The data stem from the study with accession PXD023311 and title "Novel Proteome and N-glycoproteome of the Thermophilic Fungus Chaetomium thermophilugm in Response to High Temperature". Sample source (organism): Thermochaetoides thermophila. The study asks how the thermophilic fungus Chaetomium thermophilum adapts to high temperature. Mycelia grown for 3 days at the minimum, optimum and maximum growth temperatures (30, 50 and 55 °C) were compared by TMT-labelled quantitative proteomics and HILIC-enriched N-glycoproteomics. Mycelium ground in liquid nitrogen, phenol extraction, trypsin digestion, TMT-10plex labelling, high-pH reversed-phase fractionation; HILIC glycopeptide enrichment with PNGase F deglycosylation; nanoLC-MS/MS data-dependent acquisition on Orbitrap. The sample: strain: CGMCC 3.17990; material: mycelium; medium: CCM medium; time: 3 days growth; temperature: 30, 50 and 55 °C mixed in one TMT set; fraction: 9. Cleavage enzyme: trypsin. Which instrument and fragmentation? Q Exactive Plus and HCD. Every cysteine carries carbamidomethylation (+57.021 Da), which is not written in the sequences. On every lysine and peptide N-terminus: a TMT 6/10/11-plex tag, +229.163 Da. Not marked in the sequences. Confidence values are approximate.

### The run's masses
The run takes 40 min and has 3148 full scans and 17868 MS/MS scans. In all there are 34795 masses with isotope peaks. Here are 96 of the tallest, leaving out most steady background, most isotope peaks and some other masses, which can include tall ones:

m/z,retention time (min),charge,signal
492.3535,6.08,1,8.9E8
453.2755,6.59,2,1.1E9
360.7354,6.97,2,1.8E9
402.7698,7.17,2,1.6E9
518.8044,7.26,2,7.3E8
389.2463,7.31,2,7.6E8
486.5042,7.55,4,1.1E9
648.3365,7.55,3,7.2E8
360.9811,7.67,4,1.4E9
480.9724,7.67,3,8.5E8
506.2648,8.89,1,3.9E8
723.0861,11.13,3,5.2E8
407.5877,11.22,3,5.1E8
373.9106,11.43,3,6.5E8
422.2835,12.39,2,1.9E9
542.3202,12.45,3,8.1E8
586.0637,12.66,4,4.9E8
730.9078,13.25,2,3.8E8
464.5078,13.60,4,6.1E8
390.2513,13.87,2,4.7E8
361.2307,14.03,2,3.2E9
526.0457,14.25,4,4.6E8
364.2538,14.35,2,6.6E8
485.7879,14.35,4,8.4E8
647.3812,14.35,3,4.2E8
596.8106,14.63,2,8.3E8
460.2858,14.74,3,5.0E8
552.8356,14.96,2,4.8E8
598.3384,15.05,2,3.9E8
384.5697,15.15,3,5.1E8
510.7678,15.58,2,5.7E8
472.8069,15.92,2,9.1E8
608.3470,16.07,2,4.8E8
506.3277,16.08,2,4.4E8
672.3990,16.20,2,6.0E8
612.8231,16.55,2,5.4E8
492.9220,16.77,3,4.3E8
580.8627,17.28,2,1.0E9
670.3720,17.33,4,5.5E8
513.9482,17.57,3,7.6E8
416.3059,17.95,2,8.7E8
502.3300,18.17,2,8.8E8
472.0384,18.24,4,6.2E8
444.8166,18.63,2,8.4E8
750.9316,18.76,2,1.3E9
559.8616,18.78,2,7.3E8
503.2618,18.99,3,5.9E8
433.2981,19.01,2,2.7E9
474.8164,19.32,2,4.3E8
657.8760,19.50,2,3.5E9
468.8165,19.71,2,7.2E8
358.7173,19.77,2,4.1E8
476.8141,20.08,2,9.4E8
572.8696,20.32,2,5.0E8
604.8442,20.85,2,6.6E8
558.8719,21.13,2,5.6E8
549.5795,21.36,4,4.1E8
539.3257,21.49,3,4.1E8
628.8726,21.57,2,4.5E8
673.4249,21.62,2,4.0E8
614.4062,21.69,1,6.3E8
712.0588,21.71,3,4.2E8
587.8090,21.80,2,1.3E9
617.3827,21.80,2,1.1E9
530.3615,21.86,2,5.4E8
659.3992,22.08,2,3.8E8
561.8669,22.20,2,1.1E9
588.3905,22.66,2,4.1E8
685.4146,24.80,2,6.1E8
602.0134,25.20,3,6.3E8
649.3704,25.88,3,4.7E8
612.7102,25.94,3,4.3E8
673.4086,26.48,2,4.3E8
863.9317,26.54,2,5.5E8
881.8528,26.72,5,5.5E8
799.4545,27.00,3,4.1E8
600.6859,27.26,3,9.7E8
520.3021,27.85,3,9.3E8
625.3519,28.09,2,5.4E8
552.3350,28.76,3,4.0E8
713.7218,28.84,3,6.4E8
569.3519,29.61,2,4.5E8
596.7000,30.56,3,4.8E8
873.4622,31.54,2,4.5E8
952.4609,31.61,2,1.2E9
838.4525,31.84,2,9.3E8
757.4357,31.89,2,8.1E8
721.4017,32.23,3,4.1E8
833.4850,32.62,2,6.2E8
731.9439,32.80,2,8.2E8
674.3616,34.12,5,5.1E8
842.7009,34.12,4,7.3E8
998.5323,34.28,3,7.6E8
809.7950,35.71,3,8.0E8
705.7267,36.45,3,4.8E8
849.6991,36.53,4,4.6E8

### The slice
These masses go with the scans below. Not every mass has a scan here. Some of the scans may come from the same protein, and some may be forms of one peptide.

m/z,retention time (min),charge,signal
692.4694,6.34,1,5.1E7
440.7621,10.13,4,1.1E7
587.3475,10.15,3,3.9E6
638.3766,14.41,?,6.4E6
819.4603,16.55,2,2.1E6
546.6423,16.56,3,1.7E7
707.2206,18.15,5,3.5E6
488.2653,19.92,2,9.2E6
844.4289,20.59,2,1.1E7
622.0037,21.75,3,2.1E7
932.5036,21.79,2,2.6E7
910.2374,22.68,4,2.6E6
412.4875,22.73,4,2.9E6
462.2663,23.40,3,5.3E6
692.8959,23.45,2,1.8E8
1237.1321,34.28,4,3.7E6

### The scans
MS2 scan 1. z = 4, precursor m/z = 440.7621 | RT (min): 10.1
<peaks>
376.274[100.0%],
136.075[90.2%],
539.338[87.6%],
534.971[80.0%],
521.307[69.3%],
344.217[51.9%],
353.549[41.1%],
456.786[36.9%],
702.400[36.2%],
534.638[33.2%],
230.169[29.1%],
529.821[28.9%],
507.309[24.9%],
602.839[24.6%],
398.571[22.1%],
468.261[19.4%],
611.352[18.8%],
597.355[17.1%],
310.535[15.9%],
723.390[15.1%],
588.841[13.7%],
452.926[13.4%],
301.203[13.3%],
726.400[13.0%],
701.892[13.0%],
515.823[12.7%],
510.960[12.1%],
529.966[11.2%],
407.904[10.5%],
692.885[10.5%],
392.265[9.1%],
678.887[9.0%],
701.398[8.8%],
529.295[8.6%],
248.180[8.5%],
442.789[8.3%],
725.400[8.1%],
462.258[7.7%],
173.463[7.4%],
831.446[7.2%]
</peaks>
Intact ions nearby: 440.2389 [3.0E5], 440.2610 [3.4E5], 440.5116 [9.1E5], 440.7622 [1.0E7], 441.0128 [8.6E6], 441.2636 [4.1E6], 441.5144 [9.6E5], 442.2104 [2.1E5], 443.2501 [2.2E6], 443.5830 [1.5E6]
Putative IDs:
#1 RKGEEYYK, 95%
Protein: Anthranilate synthase component I-like protein (CTHT_0045450, G0S9D5, Chaetomium thermophilum)
Explained peaks:
m/z 136.075: imm(Y)
m/z 230.169: cleaved tag
m/z 310.535: b4^3
m/z 353.549: b5^3
m/z 376.274: y1
m/z 392.265: b3-17^2
m/z 407.904: b6^3
m/z 456.786: b4-17^2
m/z 462.258: b7^3
m/z 521.307: b5-17^2
m/z 529.821: b5^2
m/z 539.338: y2
m/z 602.839: b6-17^2
m/z 611.352: b6^2
m/z 692.885: b7^2
m/z 702.400: y3
m/z 831.446: y4

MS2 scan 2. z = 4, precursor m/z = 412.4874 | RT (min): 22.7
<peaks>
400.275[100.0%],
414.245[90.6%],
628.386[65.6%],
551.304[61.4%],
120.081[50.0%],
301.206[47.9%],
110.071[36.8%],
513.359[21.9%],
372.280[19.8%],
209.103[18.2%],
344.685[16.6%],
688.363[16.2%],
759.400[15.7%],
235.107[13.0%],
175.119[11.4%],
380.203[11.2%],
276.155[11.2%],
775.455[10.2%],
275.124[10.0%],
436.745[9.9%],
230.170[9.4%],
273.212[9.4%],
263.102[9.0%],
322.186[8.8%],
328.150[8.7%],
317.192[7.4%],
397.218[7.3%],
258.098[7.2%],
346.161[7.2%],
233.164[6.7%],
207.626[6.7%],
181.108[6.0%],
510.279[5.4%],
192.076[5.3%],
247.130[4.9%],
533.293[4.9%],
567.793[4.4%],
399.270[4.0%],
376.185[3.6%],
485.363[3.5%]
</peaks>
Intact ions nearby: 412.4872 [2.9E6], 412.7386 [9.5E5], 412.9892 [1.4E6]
Putative IDs:
#1 AVIDFLAHHPAAR, 99%
Protein: F-box domain-containing protein (CTHT_0006740, G0RYH8, Chaetomium thermophilum)
Explained peaks:
m/z 110.071: imm(H)
m/z 120.081: imm(F)
m/z 175.119: y1
m/z 181.108: internal AH-28
m/z 207.626: y4^2
m/z 209.103: internal AH
m/z 230.170: cleaved tag
m/z 235.107: internal DF-28
m/z 247.130: internal HH-28
m/z 263.102: internal DF
m/z 273.212: a1
m/z 275.124: internal HH
m/z 276.155: y5^2
m/z 301.206: b1
m/z 317.192: y3
m/z 322.186: internal LAH
m/z 344.685: y6^2
m/z 346.161: internal AHH
m/z 372.280: a2
m/z 376.185: internal IDF
m/z 380.203: y7^2
m/z 397.218: y4-17
m/z 400.275: b2
m/z 414.245: y4
m/z 436.745: y8^2
m/z 485.363: a3
m/z 510.279: y9^2
m/z 513.359: b3
m/z 551.304: y5
m/z 567.793: y10^2
m/z 628.386: b4
m/z 688.363: y6
m/z 759.400: y7
m/z 775.455: b5

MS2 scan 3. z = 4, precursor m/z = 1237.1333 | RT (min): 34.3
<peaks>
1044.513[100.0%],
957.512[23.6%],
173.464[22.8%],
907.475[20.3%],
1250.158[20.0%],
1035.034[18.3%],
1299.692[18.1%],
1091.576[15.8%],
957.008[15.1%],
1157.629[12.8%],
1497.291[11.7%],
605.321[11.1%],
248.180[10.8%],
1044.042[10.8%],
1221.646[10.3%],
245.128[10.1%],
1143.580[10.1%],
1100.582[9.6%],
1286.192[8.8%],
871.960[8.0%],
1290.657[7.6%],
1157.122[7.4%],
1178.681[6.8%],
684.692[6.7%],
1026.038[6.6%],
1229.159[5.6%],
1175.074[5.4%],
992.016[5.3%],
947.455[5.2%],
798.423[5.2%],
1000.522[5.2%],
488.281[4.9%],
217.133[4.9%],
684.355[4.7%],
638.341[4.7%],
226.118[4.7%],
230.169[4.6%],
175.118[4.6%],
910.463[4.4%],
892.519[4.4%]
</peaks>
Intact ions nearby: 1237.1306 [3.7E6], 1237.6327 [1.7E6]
Putative IDs: no confident match

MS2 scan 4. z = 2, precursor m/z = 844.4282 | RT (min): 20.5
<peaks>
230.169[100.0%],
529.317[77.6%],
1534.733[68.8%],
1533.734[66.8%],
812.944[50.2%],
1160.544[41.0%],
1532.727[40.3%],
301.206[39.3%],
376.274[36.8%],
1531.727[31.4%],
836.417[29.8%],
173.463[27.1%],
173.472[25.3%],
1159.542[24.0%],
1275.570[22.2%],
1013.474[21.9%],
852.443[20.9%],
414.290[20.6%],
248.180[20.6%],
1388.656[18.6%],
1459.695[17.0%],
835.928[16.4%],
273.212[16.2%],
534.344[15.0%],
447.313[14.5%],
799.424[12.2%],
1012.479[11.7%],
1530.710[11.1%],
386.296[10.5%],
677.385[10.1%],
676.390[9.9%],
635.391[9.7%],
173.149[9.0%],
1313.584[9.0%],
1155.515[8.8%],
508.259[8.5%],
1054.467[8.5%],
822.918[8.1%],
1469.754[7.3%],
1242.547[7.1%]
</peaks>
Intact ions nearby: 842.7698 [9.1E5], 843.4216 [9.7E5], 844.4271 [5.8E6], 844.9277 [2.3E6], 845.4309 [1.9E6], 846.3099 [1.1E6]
Putative IDs:
#1 ALDFCGCTSAK, 99%
Protein: F-box domain-containing protein (CTHT_0006740, G0RYH8, Chaetomium thermophilum)
Explained peaks:
m/z 230.169: cleaved tag
m/z 273.212: a1
m/z 301.206: b1
m/z 376.274: y1
m/z 386.296: a2
m/z 414.290: b2
m/z 447.313: y2
m/z 529.317: b3
m/z 534.344: y3
m/z 635.391: y4
m/z 676.390: b4
m/z 836.417: b5
m/z 852.443: y6
m/z 1012.479: y7
m/z 1159.542: y8

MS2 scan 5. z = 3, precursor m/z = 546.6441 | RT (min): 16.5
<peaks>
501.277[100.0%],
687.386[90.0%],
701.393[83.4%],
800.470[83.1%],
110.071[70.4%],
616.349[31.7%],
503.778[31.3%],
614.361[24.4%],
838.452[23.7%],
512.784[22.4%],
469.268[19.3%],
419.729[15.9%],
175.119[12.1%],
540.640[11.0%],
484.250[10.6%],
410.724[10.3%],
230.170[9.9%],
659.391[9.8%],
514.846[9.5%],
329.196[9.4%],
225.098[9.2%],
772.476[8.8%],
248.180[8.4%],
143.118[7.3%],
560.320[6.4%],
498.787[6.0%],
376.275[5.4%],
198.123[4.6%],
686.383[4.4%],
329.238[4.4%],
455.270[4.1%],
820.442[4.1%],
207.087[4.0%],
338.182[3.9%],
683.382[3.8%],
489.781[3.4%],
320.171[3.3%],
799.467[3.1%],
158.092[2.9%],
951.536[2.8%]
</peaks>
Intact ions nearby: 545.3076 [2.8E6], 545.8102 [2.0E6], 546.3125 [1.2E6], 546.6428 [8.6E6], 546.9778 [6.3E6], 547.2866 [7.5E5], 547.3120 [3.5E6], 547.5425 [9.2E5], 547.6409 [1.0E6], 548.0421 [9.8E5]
Putative IDs:
#1 VTDAALHSIPASAR, 99%
Protein: F-box domain-containing protein (CTHT_0006740, G0RYH8, Chaetomium thermophilum)
Explained peaks:
m/z 110.071: imm(H)
m/z 158.092: y1-17
m/z 175.119: y1
m/z 207.087: internal HS-18
m/z 225.098: internal HS
m/z 230.170: cleaved tag
m/z 320.171: internal LHS-18
m/z 329.238: b1
m/z 338.182: internal LHS
m/z 410.724: y8-18^2
m/z 419.729: y8^2
m/z 469.268: b7^2
m/z 484.250: y5-17
m/z 501.277: y5
m/z 503.778: b8-18^2
m/z 512.784: b8^2
m/z 540.640: p-18^3
m/z 560.320: b9-18^2
m/z 614.361: y6
m/z 616.349: b4
m/z 659.391: a5
m/z 683.382: y7-18
m/z 687.386: b5
m/z 701.393: y7
m/z 772.476: a6
m/z 800.470: b6
m/z 820.442: y8-18
m/z 838.452: y8
m/z 951.536: y9

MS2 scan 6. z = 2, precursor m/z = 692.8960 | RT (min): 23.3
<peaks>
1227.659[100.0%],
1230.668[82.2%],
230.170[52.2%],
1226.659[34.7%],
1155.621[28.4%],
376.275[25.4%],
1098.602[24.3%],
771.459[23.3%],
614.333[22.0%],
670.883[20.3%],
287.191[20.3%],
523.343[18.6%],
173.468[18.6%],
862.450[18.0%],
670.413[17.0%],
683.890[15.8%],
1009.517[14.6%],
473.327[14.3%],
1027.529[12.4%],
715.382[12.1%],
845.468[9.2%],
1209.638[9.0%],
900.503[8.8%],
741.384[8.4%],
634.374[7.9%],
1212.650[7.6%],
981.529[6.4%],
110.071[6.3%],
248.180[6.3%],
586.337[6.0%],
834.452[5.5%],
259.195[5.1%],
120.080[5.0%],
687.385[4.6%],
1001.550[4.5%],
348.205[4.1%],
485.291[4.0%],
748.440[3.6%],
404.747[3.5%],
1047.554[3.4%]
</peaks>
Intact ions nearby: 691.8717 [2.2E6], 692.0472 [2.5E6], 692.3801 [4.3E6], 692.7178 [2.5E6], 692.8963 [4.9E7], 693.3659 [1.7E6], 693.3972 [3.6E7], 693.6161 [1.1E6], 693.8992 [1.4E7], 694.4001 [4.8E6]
Putative IDs:
#1 GPTETFFK, 99%
Protein: UDP-N-acetylglucosamine diphosphorylase (CTHT_0058610, G0SCW5, Chaetomium thermophilum)
Explained peaks:
m/z 120.080: imm(F)
m/z 230.170: cleaved tag
m/z 259.195: a1
m/z 287.191: b1
m/z 376.275: y1
m/z 485.291: b3
m/z 523.343: y2
m/z 586.337: a4
m/z 614.333: b4
m/z 670.413: y3
m/z 683.890: p-18^2
m/z 687.385: a5
m/z 715.382: b5
m/z 771.459: y4
m/z 834.452: a6
m/z 862.450: b6
m/z 900.503: y5
m/z 981.529: a7
m/z 1001.550: y6
m/z 1009.517: b7
m/z 1098.602: y7

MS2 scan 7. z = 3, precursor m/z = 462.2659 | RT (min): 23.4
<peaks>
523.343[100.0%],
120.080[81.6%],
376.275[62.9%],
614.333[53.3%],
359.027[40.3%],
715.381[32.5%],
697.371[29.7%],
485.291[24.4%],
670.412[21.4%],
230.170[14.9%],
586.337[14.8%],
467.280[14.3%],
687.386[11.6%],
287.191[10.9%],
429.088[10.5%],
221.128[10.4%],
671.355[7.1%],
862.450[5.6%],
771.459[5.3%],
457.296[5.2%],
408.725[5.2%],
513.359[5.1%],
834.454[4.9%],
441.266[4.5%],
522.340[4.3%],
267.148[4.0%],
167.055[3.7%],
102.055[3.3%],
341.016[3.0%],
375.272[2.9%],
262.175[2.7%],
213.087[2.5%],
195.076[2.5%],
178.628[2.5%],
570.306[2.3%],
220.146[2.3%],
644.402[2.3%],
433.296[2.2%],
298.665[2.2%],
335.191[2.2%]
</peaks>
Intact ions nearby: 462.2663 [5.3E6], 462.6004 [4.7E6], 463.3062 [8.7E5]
The same neutral mass as scan 6, in a different charge state and at about the same time. Recurring here: scan 6's b3, b4, b5, b6, y1, y2, y3 and y4.
Putative IDs:
#1 GPTETFFK, 99%
Protein: UDP-N-acetylglucosamine diphosphorylase (CTHT_0058610, G0SCW5, Chaetomium thermophilum)
Explained peaks:
m/z 102.055: imm(E)
m/z 120.080: imm(F)
m/z 230.170: cleaved tag
m/z 262.175: y2^2
m/z 287.191: b1
m/z 376.275: y1
m/z 457.296: a3
m/z 467.280: b3-18
m/z 485.291: b3
m/z 523.343: y2
m/z 586.337: a4
m/z 614.333: b4
m/z 670.412: y3
m/z 687.386: a5
m/z 697.371: b5-18
m/z 715.381: b5
m/z 771.459: y4
m/z 834.454: a6
m/z 862.450: b6

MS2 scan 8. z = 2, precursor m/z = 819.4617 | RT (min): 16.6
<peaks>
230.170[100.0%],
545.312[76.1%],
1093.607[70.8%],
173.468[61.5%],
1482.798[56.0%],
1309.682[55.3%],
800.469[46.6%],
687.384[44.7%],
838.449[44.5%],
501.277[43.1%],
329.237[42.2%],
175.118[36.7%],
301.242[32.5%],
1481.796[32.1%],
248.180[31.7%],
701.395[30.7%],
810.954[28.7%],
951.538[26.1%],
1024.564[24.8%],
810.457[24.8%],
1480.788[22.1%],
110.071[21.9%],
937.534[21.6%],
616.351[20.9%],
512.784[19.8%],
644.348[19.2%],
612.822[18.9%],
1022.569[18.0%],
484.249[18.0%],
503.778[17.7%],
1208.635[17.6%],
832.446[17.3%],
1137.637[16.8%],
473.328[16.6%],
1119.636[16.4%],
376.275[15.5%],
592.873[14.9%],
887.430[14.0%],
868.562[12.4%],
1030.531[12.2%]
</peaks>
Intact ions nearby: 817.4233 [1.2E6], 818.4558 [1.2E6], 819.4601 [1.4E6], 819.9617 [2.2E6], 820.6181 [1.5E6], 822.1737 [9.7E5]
Same neutral mass as scan 5, at another charge and at about the same time. The peaks in common include that scan's b5, b6, b8^2, y1, y5, y7, y8 and y9.
Putative IDs:
#1 VTDAALHSIPASAR, 99%
Protein: F-box domain-containing protein (CTHT_0006740, G0RYH8, Chaetomium thermophilum)
Explained peaks:
m/z 110.071: imm(H)
m/z 175.118: y1
m/z 230.170: cleaved tag
m/z 301.242: a1
m/z 329.237: b1
m/z 484.249: y5-17
m/z 501.277: y5
m/z 503.778: b8-18^2
m/z 512.784: b8^2
m/z 545.312: b3
m/z 616.351: b4
m/z 687.384: b5
m/z 701.395: y7
m/z 800.469: b6
m/z 810.457: p-18^2
m/z 810.954: p-17^2
m/z 838.449: y8
m/z 937.534: b7
m/z 951.538: y9
m/z 1022.569: y10
m/z 1024.564: b8
m/z 1093.607: y11
m/z 1119.636: b9-18
m/z 1137.637: b9
m/z 1208.635: y12
m/z 1309.682: y13

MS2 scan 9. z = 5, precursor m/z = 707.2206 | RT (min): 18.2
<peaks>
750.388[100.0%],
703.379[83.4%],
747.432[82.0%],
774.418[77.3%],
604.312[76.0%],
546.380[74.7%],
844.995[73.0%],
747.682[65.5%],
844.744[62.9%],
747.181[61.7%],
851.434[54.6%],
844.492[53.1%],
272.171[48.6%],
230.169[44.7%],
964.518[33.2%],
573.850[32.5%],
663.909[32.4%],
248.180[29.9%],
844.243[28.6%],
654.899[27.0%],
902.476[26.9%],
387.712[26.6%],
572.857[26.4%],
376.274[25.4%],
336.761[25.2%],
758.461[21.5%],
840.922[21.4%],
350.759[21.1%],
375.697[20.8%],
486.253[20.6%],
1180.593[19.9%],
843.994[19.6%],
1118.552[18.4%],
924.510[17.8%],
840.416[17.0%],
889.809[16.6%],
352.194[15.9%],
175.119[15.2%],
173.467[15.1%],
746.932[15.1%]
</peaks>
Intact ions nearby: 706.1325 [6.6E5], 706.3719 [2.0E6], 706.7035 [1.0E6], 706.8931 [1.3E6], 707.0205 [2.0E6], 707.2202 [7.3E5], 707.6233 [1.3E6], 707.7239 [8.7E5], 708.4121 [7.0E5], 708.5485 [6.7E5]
Putative IDs:
#1 KIPYADAETGETIKPNKPN(deam)GIK via the M+1 peak, 45%
Protein: UDP-N-acetylglucosamine diphosphorylase (CTHT_0058610, G0SCW5, Chaetomium thermophilum), if the peptide is right
Explained peaks:
m/z 230.169: cleaved tag
m/z 350.759: b2^2
m/z 376.274: y1
m/z 546.380: y3
m/z 573.850: b6^2
m/z 663.909: y8^2
m/z 758.461: y5
m/z 924.510: b13^2

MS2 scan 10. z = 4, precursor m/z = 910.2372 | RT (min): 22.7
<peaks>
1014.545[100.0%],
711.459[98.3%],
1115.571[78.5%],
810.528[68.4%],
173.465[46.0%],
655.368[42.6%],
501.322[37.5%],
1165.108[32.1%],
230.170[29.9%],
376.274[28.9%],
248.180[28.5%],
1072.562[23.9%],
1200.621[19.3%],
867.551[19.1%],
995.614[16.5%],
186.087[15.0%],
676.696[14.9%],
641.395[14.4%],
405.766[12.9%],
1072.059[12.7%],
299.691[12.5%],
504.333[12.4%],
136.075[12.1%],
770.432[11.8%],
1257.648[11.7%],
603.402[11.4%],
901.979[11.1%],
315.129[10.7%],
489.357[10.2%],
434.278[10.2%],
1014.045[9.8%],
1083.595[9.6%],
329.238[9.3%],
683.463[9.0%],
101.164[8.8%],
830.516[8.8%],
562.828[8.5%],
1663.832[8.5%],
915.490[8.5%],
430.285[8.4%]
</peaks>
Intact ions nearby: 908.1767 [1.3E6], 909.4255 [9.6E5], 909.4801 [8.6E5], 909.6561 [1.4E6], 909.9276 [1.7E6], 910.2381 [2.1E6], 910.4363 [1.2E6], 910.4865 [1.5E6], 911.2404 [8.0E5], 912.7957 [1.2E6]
Putative IDs:
#1 VTAPLVGQENAVSDPTMEKEALEEHQK, 99%
Protein: Ribosomal protein S15-like protein (CTHT_0006540, G0RYF8, Chaetomium thermophilum)
Explained peaks:
m/z 186.087: internal GQ
m/z 230.170: cleaved tag
m/z 315.129: internal GQE
m/z 329.238: b1
m/z 376.274: y1
m/z 430.285: b2
m/z 501.322: b3
m/z 504.333: y2
m/z 641.395: y3
m/z 676.696: y13^3
m/z 683.463: a5
m/z 711.459: b5
m/z 770.432: y4
m/z 810.528: b6
m/z 867.551: b7
m/z 915.490: y11^2
m/z 995.614: b8
m/z 1014.545: y13^2
m/z 1072.059: y14^2
m/z 1072.562: y14^2+i
m/z 1083.595: y7
m/z 1115.571: y15^2
m/z 1165.108: y16^2
m/z 1200.621: y17^2
m/z 1257.648: y18^2

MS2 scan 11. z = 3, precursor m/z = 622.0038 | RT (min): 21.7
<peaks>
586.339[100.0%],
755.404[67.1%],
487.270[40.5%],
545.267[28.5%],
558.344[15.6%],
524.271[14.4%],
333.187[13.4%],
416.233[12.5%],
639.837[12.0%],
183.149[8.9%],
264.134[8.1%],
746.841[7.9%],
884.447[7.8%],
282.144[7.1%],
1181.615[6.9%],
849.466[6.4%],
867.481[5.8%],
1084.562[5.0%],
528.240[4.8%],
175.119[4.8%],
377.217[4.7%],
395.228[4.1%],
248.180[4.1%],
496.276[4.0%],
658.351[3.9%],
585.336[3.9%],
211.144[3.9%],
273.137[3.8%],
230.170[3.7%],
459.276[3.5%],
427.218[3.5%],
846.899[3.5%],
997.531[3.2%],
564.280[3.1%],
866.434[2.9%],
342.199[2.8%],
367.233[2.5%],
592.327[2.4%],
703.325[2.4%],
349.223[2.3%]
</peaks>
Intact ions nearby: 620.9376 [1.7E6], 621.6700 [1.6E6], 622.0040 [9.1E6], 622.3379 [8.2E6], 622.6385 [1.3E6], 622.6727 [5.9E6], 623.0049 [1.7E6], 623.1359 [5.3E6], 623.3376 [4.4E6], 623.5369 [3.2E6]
Putative IDs:
#1 ADAVPPSLEPLPDSAR, 99%
Protein: UDP-N-acetylglucosamine diphosphorylase (CTHT_0058610, G0SCW5, Chaetomium thermophilum)
Explained peaks:
m/z 175.119: y1
m/z 183.149: internal PL-28
m/z 211.144: internal PL
m/z 230.170: cleaved tag
m/z 264.134: y5-18^2
m/z 273.137: y5^2
m/z 282.144: internal PPS
m/z 333.187: y3
m/z 395.228: internal PPSL
m/z 416.233: b2
m/z 427.218: internal PSLE
m/z 459.276: a3
m/z 487.270: b3
m/z 524.271: internal PPSLE
m/z 528.240: y5-17
m/z 545.267: y5
m/z 558.344: a4
m/z 586.339: b4
m/z 639.837: y12^2
m/z 658.351: y6
m/z 755.404: y7
m/z 849.466: b7-18
m/z 866.434: y8-18
m/z 867.481: b7
m/z 884.447: y8
m/z 997.531: y9
m/z 1084.562: y10
m/z 1181.615: y11

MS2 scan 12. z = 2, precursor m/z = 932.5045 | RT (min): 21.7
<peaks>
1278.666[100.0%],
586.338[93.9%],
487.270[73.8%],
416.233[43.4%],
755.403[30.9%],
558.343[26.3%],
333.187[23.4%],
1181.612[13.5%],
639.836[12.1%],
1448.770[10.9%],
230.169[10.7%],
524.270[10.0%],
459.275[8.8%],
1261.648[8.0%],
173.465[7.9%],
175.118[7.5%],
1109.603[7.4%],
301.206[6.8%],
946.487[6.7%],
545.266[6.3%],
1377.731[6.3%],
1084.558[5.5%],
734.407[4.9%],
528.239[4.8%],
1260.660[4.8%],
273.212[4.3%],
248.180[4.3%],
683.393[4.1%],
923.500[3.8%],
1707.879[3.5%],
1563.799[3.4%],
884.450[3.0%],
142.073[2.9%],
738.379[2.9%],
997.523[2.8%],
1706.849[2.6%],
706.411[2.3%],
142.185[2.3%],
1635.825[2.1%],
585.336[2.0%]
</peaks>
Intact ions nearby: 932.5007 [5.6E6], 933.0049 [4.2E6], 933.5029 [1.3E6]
The same neutral mass as scan 11, at another charge and at about the same time. Shared peaks include scan 11's y3, y5, y7, y8, y9, y10, y11 and y12^2.
Putative IDs:
#1 ADAVPPSLEPLPDSAR, 99%
Protein: UDP-N-acetylglucosamine diphosphorylase (CTHT_0058610, G0SCW5, Chaetomium thermophilum)
Explained peaks:
m/z 175.118: y1
m/z 230.169: cleaved tag
m/z 273.212: a1
m/z 301.206: b1
m/z 333.187: y3
m/z 416.233: b2
m/z 459.275: a3
m/z 487.270: b3
m/z 524.270: internal PPSLE
m/z 528.239: y5-17
m/z 545.266: y5
m/z 558.343: a4
m/z 586.338: b4
m/z 639.836: y12^2
m/z 683.393: b5
m/z 738.379: y7-17
m/z 755.403: y7
m/z 884.450: y8
m/z 923.500: p-18^2
m/z 997.523: y9
m/z 1084.558: y10
m/z 1109.603: b9
m/z 1181.612: y11
m/z 1260.660: y12-18
m/z 1261.648: y12-17
m/z 1278.666: y12
m/z 1377.731: y13
m/z 1448.770: y14
m/z 1563.799: y15

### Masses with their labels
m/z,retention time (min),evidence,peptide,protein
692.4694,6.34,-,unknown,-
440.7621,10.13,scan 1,RKGEEYYK,Anthranilate synthase component I-like protein (G0S9D5)
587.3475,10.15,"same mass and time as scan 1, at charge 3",RKGEEYYK,Anthranilate synthase component I-like protein (G0S9D5)
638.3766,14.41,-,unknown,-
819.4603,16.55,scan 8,VTDAALHSIPASAR,F-box domain-containing protein (G0RYH8)
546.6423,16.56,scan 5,VTDAALHSIPASAR,F-box domain-containing protein (G0RYH8)
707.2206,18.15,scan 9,KIPYADAETGETIKPNKPN(deam)GIK via the M+1 peak (only a guess),"UDP-N-acetylglucosamine diphosphorylase (G0SCW5), if the peptide is right"
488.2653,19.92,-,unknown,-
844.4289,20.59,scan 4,ALDFCGCTSAK,F-box domain-containing protein (G0RYH8)
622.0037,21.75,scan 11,ADAVPPSLEPLPDSAR,UDP-N-acetylglucosamine diphosphorylase (G0SCW5)
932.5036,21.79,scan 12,ADAVPPSLEPLPDSAR,UDP-N-acetylglucosamine diphosphorylase (G0SCW5)
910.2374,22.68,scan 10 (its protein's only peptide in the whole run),VTAPLVGQENAVSDPTMEKEALEEHQK,Ribosomal protein S15-like protein (G0RYF8) (rests on one peptide)
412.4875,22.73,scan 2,AVIDFLAHHPAAR,F-box domain-containing protein (G0RYH8)
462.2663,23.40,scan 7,GPTETFFK,UDP-N-acetylglucosamine diphosphorylase (G0SCW5)
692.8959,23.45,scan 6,GPTETFFK,UDP-N-acetylglucosamine diphosphorylase (G0SCW5)
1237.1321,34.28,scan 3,unknown,-

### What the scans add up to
- Scans 2, 4, 5 and 8: 3 peptides of F-box domain-containing protein (CTHT_0006740, G0RYH8, Chaetomium thermophilum). These scans cover residues 361-371, 427-440 and 456-468 of its 687 residues.
- Scans 6, 7, 11 and 12: 2 peptides of UDP-N-acetylglucosamine diphosphorylase (CTHT_0058610, G0SCW5, Chaetomium thermophilum). These scans cover residues 69-84 and 180-187 of its 486 residues. Scan 9 may belong here too.